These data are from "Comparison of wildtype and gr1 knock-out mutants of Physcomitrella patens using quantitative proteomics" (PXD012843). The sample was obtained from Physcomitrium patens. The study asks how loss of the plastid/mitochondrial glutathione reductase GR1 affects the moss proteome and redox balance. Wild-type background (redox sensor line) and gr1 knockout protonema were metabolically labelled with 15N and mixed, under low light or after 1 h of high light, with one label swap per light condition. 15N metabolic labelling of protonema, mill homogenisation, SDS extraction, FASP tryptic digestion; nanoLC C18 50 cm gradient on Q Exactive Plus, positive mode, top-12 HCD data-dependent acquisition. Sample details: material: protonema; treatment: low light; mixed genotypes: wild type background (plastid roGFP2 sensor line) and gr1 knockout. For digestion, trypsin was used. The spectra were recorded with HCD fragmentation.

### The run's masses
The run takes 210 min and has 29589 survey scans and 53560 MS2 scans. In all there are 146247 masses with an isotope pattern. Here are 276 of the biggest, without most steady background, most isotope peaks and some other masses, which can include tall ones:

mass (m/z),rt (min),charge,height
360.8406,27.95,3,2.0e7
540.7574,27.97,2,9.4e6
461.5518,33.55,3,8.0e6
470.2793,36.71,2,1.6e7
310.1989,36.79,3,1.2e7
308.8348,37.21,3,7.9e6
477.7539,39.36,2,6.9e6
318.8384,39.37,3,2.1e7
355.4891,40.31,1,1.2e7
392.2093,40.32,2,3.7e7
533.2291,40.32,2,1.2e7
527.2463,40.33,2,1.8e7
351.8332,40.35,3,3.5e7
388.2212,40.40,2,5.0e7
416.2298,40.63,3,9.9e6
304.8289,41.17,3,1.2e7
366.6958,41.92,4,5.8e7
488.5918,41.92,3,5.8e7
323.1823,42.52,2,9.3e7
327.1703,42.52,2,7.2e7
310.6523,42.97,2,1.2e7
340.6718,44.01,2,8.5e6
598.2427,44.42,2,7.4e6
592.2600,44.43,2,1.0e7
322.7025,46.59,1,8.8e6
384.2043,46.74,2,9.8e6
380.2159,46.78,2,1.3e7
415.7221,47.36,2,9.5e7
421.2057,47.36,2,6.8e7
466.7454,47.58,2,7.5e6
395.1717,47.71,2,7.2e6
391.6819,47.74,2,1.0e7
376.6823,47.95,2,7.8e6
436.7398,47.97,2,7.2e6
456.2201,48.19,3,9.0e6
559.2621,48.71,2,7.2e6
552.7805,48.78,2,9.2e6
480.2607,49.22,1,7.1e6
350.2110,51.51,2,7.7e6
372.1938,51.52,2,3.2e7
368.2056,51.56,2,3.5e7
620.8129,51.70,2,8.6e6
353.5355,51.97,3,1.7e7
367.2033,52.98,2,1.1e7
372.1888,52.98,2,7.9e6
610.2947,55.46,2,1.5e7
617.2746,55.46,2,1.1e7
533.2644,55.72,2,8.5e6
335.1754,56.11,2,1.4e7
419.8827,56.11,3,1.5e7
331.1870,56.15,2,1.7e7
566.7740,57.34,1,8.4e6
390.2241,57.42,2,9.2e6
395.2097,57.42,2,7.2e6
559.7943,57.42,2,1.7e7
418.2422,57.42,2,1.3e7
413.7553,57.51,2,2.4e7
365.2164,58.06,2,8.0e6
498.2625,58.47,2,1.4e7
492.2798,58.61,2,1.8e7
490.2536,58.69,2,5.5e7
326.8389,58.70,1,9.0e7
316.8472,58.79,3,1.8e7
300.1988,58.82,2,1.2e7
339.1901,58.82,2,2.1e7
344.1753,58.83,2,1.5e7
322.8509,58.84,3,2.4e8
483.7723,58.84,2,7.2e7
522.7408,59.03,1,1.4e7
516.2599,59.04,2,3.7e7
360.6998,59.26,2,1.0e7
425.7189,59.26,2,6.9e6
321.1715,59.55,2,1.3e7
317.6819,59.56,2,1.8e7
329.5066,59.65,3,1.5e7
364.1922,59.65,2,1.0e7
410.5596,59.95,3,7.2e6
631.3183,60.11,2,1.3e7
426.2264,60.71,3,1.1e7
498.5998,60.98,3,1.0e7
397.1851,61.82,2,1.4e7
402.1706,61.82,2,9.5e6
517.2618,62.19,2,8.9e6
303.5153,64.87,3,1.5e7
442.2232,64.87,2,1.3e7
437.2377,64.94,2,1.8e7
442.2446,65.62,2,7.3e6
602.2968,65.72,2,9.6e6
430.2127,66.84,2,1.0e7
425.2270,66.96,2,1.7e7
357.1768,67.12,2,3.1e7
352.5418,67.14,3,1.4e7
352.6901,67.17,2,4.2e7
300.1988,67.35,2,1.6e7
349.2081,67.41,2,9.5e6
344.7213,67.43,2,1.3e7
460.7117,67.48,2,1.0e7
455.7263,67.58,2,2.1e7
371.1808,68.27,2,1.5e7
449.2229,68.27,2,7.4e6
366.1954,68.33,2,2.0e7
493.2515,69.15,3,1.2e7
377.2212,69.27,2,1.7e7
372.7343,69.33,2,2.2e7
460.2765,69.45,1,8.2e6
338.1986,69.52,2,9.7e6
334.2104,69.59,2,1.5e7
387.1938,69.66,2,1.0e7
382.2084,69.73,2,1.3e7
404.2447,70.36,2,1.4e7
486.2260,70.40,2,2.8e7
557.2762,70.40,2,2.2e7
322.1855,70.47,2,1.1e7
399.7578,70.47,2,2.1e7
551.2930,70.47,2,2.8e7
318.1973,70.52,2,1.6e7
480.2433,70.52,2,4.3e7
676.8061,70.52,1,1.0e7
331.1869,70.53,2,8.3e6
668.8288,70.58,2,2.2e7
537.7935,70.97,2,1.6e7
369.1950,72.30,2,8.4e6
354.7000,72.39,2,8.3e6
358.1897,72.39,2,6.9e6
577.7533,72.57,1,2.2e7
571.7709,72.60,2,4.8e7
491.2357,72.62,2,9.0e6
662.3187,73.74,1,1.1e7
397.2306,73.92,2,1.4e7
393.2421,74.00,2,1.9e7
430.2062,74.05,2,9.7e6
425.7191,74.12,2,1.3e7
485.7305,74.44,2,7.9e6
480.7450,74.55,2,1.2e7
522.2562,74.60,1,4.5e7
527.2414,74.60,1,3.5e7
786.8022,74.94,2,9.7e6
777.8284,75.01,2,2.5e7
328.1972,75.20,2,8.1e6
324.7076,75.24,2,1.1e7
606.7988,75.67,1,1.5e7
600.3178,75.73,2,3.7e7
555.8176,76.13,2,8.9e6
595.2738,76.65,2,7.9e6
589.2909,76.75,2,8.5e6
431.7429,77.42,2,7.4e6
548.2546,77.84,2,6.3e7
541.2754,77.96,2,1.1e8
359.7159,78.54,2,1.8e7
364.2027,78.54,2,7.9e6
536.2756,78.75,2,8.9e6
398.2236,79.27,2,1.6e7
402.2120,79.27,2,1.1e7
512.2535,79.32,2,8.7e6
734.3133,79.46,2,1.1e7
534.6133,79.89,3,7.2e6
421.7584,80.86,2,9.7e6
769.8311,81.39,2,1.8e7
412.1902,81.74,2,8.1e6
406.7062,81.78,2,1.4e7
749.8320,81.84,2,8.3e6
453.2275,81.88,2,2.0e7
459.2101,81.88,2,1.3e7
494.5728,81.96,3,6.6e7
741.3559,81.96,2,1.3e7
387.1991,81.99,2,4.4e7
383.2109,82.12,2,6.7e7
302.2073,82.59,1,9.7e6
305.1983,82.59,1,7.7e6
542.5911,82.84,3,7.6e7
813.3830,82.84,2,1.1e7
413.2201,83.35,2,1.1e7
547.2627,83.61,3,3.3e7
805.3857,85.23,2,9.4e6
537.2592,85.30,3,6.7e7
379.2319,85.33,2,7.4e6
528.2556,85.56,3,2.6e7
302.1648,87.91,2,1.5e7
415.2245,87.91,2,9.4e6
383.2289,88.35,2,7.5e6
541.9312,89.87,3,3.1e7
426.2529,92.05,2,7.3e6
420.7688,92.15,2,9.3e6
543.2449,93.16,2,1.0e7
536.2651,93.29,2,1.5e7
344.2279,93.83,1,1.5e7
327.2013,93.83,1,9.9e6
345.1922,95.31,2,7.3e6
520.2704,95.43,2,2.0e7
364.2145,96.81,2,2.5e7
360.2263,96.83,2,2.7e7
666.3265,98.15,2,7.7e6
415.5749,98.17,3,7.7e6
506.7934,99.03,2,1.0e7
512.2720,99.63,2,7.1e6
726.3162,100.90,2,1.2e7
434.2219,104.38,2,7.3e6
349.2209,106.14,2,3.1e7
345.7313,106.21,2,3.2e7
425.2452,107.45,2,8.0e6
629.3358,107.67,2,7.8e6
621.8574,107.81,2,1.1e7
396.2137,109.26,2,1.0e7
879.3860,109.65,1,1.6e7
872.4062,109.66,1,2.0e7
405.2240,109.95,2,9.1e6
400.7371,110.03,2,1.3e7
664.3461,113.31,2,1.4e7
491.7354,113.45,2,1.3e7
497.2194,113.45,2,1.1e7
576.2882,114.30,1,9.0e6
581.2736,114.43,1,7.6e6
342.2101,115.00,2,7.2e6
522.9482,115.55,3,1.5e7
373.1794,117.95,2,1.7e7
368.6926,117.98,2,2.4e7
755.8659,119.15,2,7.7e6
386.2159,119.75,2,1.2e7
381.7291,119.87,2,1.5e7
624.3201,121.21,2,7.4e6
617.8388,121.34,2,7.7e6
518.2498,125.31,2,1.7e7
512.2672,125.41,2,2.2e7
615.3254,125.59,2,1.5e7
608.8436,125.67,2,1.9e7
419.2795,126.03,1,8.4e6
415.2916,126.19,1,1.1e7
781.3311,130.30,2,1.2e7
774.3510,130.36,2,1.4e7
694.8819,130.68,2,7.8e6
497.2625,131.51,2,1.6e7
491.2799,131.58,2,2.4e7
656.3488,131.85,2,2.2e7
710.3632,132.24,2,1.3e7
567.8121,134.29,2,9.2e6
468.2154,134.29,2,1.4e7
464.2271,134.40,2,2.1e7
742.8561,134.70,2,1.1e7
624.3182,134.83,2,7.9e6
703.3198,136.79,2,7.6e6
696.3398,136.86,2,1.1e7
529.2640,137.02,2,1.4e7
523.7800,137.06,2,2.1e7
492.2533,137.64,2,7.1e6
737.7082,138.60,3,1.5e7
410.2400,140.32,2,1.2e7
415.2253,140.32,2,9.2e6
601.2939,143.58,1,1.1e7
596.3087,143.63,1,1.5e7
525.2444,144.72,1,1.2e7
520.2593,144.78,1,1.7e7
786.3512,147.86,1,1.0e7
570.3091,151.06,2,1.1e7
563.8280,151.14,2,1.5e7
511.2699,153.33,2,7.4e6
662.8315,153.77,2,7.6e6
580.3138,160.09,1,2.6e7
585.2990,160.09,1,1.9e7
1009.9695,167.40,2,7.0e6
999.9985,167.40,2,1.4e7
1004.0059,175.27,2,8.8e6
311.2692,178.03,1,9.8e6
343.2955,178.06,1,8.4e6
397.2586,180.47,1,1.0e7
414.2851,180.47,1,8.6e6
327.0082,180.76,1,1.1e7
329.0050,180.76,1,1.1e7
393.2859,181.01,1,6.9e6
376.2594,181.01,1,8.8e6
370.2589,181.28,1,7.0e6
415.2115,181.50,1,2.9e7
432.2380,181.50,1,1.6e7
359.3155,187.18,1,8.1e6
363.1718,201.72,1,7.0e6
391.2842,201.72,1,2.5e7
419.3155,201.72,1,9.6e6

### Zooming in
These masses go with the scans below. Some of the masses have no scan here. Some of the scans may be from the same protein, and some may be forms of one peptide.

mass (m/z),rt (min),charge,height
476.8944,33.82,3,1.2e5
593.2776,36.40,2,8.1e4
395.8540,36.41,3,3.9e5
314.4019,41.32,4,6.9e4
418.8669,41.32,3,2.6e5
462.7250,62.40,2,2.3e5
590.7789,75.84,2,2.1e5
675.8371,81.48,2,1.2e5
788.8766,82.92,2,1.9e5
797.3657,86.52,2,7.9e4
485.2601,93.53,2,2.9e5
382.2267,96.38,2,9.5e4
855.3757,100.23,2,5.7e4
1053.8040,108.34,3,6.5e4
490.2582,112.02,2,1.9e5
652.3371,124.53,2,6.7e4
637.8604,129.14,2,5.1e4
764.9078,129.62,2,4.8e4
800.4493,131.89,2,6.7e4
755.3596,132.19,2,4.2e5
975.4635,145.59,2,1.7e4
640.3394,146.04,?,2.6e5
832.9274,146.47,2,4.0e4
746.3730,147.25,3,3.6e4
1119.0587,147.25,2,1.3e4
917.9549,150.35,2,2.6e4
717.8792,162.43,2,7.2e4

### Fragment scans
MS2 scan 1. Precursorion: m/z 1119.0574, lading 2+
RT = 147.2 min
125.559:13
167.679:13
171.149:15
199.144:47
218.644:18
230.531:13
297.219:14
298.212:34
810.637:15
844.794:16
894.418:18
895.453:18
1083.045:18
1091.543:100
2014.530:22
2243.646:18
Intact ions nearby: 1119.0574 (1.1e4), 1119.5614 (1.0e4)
Labelled peaks:
1091.54	y10
199.14	b2
298.21	b3
171.15	a2
Rank 1: VVVIDDYQDVPTQSESALMK
Match confidence: low
Other candidates: none

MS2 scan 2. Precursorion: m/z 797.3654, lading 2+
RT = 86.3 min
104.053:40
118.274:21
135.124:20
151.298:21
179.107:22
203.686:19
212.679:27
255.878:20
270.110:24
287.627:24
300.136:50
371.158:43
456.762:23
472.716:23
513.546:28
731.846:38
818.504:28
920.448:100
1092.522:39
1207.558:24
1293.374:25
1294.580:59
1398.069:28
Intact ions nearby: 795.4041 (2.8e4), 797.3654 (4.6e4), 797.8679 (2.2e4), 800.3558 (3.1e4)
Labelled peaks:
920.45	y8
1092.52	y10
1207.56	y11
1294.58	y12
731.85	y14²⁺
300.14	b3
104.05	M immonium
Rank 1: MPASDTAPTSEYAPR
Match confidence: fairly high
Other candidates: none

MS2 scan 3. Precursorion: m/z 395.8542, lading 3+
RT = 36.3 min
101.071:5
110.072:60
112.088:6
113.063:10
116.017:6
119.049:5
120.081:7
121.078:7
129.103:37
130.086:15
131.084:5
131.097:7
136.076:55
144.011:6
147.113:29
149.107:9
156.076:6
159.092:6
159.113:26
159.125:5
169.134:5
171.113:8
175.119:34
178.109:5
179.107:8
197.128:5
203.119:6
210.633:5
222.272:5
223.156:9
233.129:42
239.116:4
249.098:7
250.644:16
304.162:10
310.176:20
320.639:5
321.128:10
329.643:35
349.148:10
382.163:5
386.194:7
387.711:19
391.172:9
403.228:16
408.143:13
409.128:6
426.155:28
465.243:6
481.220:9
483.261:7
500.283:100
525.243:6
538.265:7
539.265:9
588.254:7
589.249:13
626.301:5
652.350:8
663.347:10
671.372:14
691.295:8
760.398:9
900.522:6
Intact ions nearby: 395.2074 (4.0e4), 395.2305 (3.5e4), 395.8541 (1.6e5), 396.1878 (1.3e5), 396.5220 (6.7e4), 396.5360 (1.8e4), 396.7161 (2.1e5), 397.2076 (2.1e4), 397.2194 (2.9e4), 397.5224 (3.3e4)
Labelled peaks:
175.12	y1
304.16	y2
403.23	y3
500.28	y4
250.64	y4²⁺
663.35	y5
760.40	y6
426.16	b3
483.26	y4-NH3
408.14	b3-H2O
409.13	b3-NH3
169.13	int. PV-CO
197.13	int. PV
101.07	Q immonium
110.07	H immonium
112.09	R-NH3 immonium
136.08	Y immonium
Rank 1: C(cam)QHPYPVER
Match confidence: high
Other candidates: none

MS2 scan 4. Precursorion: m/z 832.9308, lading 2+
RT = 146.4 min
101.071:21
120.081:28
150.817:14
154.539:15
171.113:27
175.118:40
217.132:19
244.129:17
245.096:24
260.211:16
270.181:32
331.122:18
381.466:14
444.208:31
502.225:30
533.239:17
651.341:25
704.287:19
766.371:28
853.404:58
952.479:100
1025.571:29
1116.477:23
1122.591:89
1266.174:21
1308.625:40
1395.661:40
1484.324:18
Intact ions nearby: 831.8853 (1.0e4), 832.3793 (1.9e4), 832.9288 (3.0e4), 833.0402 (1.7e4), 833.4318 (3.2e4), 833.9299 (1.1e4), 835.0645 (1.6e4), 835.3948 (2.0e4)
Labelled peaks:
175.12	y1
651.34	y5
766.37	y6
853.40	y7
952.48	y8
1122.59	y10
1308.63	y12
1395.66	y13
171.11	b2
270.18	b3
244.13	int. GVS
331.12	int. SGEG
120.08	F immonium
Rank 1: LGVSGEGIVSDSFIER
Match confidence: high
Other candidates: none

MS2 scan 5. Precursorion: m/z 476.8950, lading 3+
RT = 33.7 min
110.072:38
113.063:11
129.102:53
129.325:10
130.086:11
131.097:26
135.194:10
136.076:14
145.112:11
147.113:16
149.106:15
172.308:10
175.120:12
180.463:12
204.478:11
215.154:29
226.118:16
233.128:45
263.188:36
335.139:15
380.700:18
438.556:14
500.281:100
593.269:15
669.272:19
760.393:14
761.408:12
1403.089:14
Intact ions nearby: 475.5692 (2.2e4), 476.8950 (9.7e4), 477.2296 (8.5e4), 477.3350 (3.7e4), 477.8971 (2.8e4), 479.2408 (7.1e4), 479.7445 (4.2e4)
Relative to scan 3, the neutral mass is about 243.12 Da heavier. Shared peaks include that scan's y1, y4 and y6. Moved by the same mass: that scan's b3 to 669.27 (b5 here).
Labelled peaks:
175.12	y1
500.28	y4
760.39	y6
380.70	y6²⁺
593.27	y9²⁺
669.27	b5
335.14	b5²⁺
226.12	b2-H2O
110.07	H immonium
136.08	Y immonium
Rank 1: DKC(cam)QHPYPVER
Match confidence: fairly high
Other candidates: none

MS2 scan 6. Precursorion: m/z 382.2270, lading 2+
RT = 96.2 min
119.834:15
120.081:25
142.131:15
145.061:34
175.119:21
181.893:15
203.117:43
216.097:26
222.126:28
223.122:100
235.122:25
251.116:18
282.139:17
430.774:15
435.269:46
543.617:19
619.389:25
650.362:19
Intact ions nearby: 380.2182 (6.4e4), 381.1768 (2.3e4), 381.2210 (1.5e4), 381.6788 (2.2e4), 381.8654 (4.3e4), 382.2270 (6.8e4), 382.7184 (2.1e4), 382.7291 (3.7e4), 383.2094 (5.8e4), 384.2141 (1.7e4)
Labelled peaks:
175.12	y1
435.27	y3
619.39	y5
145.06	b2
216.10	b3
120.08	F immonium
Rank 1: SGALLFR
Match confidence: fairly high
Other candidates: none

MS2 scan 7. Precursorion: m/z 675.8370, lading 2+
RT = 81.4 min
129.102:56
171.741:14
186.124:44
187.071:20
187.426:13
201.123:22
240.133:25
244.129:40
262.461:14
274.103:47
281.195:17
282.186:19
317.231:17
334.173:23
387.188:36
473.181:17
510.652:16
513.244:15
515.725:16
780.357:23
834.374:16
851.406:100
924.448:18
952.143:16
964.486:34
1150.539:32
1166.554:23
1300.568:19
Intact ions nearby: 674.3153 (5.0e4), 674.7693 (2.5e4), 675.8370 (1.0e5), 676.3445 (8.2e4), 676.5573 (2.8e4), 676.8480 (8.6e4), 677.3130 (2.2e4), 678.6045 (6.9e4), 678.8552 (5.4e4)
Labelled peaks:
780.36	y6
851.41	y7
964.49	y8
1150.54	y10
201.12	b2
387.19	b4
834.37	y7-NH3
240.13	b3-H2O
274.10	int. SGE
Rank 1: LSGEIAEQYQGR
Match confidence: fairly high
Other candidates: none

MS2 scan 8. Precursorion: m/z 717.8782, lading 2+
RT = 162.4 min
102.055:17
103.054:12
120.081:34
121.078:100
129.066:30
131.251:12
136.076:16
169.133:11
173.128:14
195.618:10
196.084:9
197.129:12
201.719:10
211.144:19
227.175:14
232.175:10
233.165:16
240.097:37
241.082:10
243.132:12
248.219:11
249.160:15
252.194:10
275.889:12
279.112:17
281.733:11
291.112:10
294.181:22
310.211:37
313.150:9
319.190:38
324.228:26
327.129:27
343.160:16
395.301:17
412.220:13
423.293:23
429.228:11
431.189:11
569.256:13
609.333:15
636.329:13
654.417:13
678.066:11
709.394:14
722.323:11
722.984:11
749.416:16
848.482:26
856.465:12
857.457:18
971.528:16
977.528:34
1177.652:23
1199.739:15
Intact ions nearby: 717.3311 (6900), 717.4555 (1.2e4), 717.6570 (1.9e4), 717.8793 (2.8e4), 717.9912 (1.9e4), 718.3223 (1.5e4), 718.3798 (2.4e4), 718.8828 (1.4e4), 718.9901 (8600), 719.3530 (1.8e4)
Labelled peaks:
294.18	y2
636.33	y5
749.42	y6
848.48	y7
977.53	y8
1177.65	y10
240.10	b2-H2O
241.08	b2-NH3
327.13	b3-H2O
569.26	b5-H2O
102.06	a1
343.16	int. IDN
120.08	F immonium
Rank 1: EQSLEVIDNIFK
Match confidence: high
Other candidates: none

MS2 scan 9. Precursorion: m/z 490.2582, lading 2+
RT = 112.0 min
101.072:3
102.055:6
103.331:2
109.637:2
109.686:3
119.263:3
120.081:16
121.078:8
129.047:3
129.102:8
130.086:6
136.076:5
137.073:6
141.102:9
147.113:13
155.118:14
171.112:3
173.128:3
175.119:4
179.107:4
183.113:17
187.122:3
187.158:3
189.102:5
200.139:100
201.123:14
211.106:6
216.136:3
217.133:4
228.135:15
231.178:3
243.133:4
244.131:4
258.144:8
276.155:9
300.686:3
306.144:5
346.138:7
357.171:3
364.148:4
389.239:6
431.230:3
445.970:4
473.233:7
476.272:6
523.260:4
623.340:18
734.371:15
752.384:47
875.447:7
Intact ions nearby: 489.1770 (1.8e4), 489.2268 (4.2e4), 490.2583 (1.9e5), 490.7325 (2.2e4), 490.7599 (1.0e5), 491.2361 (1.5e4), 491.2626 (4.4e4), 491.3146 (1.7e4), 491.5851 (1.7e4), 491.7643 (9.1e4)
Labelled peaks:
147.11	y1
276.16	y2
389.24	y3
476.27	y4
623.34	y5
752.38	y6
228.14	b2
129.10	y1-H2O
130.09	y1-NH3
258.14	y2-H2O
734.37	y6-H2O
211.11	b2-NH3
200.14	a2
173.13	int. SL-CO
183.11	int. SL-H2O
201.12	int. SL
243.13	int. IE
346.14	int. EFS-H2O
364.15	int. EFS
102.06	E immonium
120.08	F immonium
Rank 1: NIEFSLEK
Match confidence: high
Other candidates: none

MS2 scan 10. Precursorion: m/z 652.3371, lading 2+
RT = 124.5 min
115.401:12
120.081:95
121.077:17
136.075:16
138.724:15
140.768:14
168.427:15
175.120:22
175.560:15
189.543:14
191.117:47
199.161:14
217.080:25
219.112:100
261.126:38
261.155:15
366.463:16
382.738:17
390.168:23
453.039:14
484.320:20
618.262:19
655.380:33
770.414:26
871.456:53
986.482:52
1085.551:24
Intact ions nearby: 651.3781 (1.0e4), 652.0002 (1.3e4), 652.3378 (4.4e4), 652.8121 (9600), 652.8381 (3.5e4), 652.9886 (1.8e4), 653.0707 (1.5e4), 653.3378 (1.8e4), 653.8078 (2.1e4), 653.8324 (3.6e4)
Labelled peaks:
175.12	y1
484.32	y4
655.38	y6
770.41	y7
871.46	y8
986.48	y9
1085.55	y10
219.11	b2
191.12	a2
217.08	int. DT
120.08	F immonium
Rank 1: FAVDTDGNPVLR
Match confidence: high
Other candidates: none

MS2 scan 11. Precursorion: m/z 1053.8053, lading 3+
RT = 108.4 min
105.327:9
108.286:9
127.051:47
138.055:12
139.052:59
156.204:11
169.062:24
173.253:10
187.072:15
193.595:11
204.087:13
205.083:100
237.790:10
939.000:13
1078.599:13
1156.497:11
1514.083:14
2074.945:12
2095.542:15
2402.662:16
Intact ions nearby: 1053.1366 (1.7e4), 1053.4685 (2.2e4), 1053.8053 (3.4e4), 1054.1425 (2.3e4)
Labelled peaks: none made
Rank 1: unknown

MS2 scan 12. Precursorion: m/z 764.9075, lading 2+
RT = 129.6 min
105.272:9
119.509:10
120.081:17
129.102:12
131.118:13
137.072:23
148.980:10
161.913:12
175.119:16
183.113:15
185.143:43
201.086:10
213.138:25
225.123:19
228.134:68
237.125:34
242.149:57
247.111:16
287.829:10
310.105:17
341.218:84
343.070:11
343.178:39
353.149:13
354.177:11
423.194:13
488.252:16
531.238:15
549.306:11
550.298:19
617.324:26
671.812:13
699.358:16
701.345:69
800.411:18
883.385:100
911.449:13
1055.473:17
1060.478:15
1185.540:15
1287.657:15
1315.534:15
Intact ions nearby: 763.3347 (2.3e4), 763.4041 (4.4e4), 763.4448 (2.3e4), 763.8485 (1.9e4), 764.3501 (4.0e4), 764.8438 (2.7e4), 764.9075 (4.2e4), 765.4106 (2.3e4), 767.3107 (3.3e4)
Labelled peaks:
701.35	y6
800.41	y7
1287.66	y11
242.15	b2
341.22	b3
488.25	b4
129.10	y1-H2O
911.45	y8-NH3
699.36	y12-H2O²⁺
225.12	b2-NH3
Rank 1: LQVM(ox)LQVPQDDVK
Match confidence: fairly high
Other candidates: none

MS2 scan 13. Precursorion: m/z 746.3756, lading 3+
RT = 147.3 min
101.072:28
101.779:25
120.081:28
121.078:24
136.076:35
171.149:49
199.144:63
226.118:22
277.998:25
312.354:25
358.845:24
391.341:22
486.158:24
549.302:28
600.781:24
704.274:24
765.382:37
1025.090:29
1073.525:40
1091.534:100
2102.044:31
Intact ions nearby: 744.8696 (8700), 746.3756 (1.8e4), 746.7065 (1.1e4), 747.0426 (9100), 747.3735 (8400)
Labelled peaks:
549.30	y5
765.38	y7
1091.53	y10
199.14	b2
1073.53	y10-H2O
171.15	a2
101.07	Q immonium
136.08	Y immonium
Rank 1: VVVIDDYQDVPTQSESALMK
Match confidence: low
Other candidates: none

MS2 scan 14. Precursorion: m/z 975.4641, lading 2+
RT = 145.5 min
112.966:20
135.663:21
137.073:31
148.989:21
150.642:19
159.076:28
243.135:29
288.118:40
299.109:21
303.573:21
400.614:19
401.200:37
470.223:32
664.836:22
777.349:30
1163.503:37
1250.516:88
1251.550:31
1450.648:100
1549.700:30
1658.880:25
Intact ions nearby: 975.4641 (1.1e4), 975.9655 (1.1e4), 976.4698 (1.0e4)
Labelled peaks:
777.35	y6
1163.50	y9
1250.52	y10
1450.65	y12
1549.70	y13
159.08	b2
288.12	b3
401.20	b4
Rank 1: TGELVSLSEQELVDC(cam)DR
Match confidence: fairly high
Other candidates: none

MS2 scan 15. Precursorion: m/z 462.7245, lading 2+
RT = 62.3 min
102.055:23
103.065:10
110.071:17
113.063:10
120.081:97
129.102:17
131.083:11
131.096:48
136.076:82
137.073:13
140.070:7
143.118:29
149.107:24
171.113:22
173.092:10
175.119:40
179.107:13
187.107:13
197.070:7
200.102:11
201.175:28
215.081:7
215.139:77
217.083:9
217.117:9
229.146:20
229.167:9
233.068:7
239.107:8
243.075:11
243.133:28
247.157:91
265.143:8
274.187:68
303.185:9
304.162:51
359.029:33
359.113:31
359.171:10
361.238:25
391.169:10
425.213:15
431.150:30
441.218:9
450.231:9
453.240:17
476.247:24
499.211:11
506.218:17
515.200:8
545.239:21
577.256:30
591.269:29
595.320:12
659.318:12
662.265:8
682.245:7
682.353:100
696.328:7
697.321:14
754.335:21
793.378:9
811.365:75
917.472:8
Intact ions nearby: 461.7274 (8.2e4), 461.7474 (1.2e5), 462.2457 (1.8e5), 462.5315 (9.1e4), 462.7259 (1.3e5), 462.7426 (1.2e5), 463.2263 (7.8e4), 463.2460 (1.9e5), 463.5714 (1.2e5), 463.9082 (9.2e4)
Labelled peaks:
175.12	y1
274.19	y2
476.25	y4
591.27	y5
754.34	y6
811.37	y7
171.11	b2
143.12	a2
136.08	Y immonium
Rank 1: LGYDSDVR
Match confidence: high
Other candidates: none

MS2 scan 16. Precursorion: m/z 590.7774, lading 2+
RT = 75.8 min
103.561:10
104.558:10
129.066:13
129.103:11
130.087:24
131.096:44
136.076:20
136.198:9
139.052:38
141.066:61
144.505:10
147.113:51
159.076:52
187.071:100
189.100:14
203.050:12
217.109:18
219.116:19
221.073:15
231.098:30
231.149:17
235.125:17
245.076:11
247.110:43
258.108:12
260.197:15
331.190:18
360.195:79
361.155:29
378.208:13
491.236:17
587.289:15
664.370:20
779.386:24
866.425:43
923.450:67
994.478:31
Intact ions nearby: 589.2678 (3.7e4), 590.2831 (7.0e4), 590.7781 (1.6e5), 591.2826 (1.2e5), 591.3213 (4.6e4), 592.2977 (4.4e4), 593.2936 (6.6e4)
Labelled peaks:
147.11	y1
260.20	y2
664.37	y5
779.39	y6
866.43	y7
923.45	y8
994.48	y9
187.07	b2
258.11	b3
129.10	y1-H2O
130.09	y1-NH3
159.08	a2
129.07	int. AG
245.08	int. DE
Rank 1: ADAGSDEQFIK
Match confidence: high
Other candidates: none

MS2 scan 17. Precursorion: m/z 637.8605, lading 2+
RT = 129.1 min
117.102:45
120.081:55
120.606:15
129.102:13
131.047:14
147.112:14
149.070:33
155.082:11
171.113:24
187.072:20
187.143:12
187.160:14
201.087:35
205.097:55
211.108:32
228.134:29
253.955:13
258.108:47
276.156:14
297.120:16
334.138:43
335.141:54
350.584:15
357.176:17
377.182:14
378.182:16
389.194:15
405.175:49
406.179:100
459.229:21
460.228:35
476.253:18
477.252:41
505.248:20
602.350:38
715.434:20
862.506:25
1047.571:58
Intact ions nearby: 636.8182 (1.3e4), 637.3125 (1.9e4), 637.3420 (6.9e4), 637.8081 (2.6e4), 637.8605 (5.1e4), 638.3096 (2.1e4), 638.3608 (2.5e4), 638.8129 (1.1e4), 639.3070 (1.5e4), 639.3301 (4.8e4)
Labelled peaks:
147.11	y1
276.16	y2
602.35	y6
715.43	y7
862.51	y8
1047.57	y10
228.13	b2
129.10	y1-H2O
211.11	b2-NH3
120.08	F immonium
Rank 1: VQGQFLGGVLEK
Match confidence: high
Other candidates: none

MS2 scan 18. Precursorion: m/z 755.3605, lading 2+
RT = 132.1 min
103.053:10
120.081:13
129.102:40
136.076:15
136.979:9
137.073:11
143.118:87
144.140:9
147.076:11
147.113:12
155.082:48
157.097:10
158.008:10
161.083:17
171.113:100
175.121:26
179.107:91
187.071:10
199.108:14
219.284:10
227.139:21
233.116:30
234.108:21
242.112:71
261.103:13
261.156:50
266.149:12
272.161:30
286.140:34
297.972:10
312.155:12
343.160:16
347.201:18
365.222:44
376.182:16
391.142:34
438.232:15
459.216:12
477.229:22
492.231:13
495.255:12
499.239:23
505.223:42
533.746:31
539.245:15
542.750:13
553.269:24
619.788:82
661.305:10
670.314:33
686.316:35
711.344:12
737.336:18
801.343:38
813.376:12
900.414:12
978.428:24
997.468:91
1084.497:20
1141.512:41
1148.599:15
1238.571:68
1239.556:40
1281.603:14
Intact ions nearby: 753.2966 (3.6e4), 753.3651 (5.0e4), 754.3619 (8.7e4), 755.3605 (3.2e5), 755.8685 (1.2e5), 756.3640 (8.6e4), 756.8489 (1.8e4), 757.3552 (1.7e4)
Labelled peaks:
147.11	y1
261.16	y2
376.18	y3
539.25	y4
686.32	y5
801.34	y6
900.41	y7
997.47	y8
499.24	y8²⁺
1084.50	y9
542.75	y9²⁺
1141.51	y10
1238.57	y11
619.79	y11²⁺
670.31	y12²⁺
171.11	b2
272.16	b3
129.10	y1-H2O
533.75	y9-H2O²⁺
661.31	y12-H2O²⁺
495.26	b6-H2O
143.12	a2
155.08	int. PG
199.11	int. TP
242.11	int. PGS
312.16	int. PVD
343.16	int. TPGS
438.23	int. PGSPV
120.08	F immonium
136.08	Y immonium
Rank 1: GITPGSPVDFYDNK
Match confidence: fairly high
Other candidates: none

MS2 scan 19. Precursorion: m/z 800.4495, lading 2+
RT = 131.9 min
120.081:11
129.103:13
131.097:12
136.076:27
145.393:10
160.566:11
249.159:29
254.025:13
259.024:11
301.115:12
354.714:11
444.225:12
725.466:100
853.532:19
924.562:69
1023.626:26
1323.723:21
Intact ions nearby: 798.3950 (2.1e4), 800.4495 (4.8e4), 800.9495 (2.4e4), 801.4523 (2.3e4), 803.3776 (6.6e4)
Labelled peaks:
725.47	y7
853.53	y8
924.56	y9
1023.63	y10
1323.72	y13
249.16	a2
301.12	int. GDQ
136.08	Y immonium
Rank 1: IYGDQVAQPGAIIVR
Match confidence: fairly high
Other candidates: none

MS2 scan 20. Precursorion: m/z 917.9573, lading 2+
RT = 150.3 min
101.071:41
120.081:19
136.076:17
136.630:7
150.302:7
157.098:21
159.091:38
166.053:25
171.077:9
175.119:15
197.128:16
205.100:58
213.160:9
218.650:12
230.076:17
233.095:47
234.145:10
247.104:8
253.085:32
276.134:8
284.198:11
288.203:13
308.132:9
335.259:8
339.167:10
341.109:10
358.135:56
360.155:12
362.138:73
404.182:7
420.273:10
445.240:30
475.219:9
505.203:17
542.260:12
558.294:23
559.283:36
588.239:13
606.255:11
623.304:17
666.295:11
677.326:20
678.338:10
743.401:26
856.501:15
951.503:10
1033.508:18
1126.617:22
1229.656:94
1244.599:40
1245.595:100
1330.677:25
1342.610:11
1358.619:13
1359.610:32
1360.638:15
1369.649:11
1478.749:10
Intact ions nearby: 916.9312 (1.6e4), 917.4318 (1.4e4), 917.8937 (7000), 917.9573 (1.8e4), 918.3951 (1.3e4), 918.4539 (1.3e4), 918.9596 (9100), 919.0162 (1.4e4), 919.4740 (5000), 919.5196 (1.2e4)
Labelled peaks:
234.15	y2
445.24	y4
559.28	y5
743.40	y7
856.50	y8
1229.66	y11
1330.68	y12
230.08	b2
358.14	b3
505.20	b4
606.26	b5
542.26	y5-NH3
558.29	y10-NH3²⁺
341.11	b3-NH3
588.24	b5-H2O
475.22	int. FTPE
101.07	Q immonium
120.08	F immonium
Rank 1: NDQFTPEFIAINPNSK
Match confidence: high
Other candidates: none

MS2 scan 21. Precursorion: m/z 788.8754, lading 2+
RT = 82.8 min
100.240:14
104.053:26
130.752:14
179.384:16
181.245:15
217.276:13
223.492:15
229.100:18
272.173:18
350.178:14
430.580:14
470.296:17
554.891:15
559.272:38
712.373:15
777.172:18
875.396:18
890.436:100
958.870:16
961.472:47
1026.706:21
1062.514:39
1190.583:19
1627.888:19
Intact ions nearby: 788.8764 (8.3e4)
Labelled peaks:
272.17	y2
890.44	y8
961.47	y9
1062.51	y10
1190.58	y11
229.10	b2
104.05	M immonium
Rank 1: MPASQTAPASEYAPR
Match confidence: fairly high
Other candidates: none

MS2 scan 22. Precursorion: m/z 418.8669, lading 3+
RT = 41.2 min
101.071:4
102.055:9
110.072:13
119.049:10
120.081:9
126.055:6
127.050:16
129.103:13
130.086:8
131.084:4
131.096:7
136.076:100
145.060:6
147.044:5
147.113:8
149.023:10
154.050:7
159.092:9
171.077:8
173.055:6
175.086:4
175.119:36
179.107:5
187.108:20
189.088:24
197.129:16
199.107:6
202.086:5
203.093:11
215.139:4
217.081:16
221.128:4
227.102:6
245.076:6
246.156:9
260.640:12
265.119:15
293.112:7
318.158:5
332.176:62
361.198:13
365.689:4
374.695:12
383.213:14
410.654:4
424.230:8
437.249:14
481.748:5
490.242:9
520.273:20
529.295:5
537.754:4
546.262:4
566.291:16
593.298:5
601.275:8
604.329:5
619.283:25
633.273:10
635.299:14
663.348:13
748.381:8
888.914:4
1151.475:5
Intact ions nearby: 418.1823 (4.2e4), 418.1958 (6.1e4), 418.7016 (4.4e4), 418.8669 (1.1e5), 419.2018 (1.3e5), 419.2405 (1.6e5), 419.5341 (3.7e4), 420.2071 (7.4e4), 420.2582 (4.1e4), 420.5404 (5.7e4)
Labelled peaks:
175.12	y1
246.16	y2
383.21	y3
520.27	y4
260.64	y4²⁺
635.30	y5
318.16	y5²⁺
748.38	y6
374.70	y6²⁺
424.23	y7²⁺
481.75	y8²⁺
546.26	y9²⁺
293.11	b2
365.69	y6-H2O²⁺
537.75	y9-NH3²⁺
265.12	a2
102.06	E immonium
110.07	H immonium
136.08	Y immonium
Rank 1: YEDVIDHHAR
Match confidence: high
Other candidates: none

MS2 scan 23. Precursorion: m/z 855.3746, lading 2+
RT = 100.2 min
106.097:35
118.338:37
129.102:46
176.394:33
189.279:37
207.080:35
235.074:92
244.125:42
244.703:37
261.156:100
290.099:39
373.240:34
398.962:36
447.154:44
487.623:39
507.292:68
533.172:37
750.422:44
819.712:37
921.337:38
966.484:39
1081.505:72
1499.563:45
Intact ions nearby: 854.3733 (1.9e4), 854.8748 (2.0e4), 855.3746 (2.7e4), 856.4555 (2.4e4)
Labelled peaks:
261.16	y2
507.29	y4
750.42	y7
966.48	y9
1081.51	y10
235.07	b2
129.10	y1-H2O
244.13	y2-NH3
447.15	b4-H2O
207.08	a2
Rank 1: M(ox)STEYDSEGSVFVNK isolated at M+1
Match confidence: fairly high
Other candidates: none

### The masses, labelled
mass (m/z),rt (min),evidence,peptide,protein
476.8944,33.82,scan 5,DKC(cam)QHPYPVER,Ure2p1
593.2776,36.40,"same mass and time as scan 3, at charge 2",C(cam)QHPYPVER,Ure2p1
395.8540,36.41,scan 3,C(cam)QHPYPVER,Ure2p1
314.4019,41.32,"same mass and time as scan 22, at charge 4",YEDVIDHHAR,Reticulon-like protein (A0A2K1KW69)
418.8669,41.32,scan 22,YEDVIDHHAR,Reticulon-like protein (A0A2K1KW69)
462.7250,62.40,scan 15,LGYDSDVR,"Outer envelope pore protein 37, chloroplastic (A0A2K1ICQ5)"
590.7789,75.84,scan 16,ADAGSDEQFIK,NAD-dependent epimerase/dehydratase domain-containing protein (A0A7I4AQC6)
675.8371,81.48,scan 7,LSGEIAEQYQGR,Peptidase S49 domain-containing protein (A0A2K1KUG2)
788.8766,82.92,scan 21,MPASQTAPASEYAPR,Reticulon-like protein (A0A2K1KW69)
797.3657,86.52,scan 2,MPASDTAPTSEYAPR,a variant or close relative of Reticulon-like protein (A0A2K1KW69)
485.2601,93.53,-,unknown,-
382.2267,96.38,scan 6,SGALLFR,"Outer envelope pore protein 37, chloroplastic (A0A2K1ICQ5)"
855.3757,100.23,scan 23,M(ox)STEYDSEGSVFVNK isolated at M+1,"Outer envelope pore protein 37, chloroplastic (A0A2K1ICQ5)"
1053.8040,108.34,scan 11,unknown,-
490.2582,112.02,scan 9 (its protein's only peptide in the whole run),NIEFSLEK,ndhF (rests on one peptide)
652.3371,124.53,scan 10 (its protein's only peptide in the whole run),FAVDTDGNPVLR,DUF2470 domain-containing protein (A0A2K1KAF7) (rests on one peptide)
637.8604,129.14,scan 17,VQGQFLGGVLEK,Peptidase S49 domain-containing protein (A0A2K1KUG2)
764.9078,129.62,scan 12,LQVM(ox)LQVPQDDVK,"Outer envelope pore protein 37, chloroplastic (A0A2K1ICQ5)"
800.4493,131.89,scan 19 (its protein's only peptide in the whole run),IYGDQVAQPGAIIVR,Large ribosomal subunit protein bL27c (A9T571) (rests on one peptide)
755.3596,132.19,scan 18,GITPGSPVDFYDNK,NAD-dependent epimerase/dehydratase domain-containing protein (A0A7I4AQC6)
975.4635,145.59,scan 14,TGELVSLSEQELVDC(cam)DR,Uncharacterized protein (A9TQ45)
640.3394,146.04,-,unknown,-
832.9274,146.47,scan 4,LGVSGEGIVSDSFIER,Peptidase S49 domain-containing protein (A0A2K1KUG2)
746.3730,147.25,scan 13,VVVIDDYQDVPTQSESALMK (uncertain),"Uncharacterized protein (A9TQ45), if the peptide is right"
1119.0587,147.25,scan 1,VVVIDDYQDVPTQSESALMK (uncertain),"Uncharacterized protein (A9TQ45), if the peptide is right"
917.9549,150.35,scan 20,NDQFTPEFIAINPNSK,Ure2p1
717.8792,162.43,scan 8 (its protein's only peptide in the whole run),EQSLEVIDNIFK,GST N-terminal domain-containing protein (A9RIP1) (rests on one peptide)

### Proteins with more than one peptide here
- Scans 2, 21 and 22: 3 peptides of Reticulon-like protein (LOC112280554, A0A2K1KW69) or of its close relatives.
- Scans 3, 5 and 20: 3 peptides of Ure2p class glutathione S-transferase (Ure2p1, A9TVV6). These scans cover residues 38-53 and 125-135 of its 217 residues.
- Scans 4, 7 and 17: 3 peptides of Peptidase S49 domain-containing protein (LOC112280451, A0A2K1KUG2). These scans cover residues 191-202, 295-306 and 452-467 of its 763 residues.
- Scans 6, 12, 15 and 23: 4 peptides of Outer envelope pore protein 37, chloroplastic (LOC112277960, A0A2K1ICQ5). These scans cover residues 24-38, 250-257 and 281-300 of its 308 residues.
- Scans 16 and 18: 2 peptides of NAD-dependent epimerase/dehydratase domain-containing protein (LOC112290929, A0A7I4AQC6). These scans cover residues 136-146 and 263-276 of its 285 residues.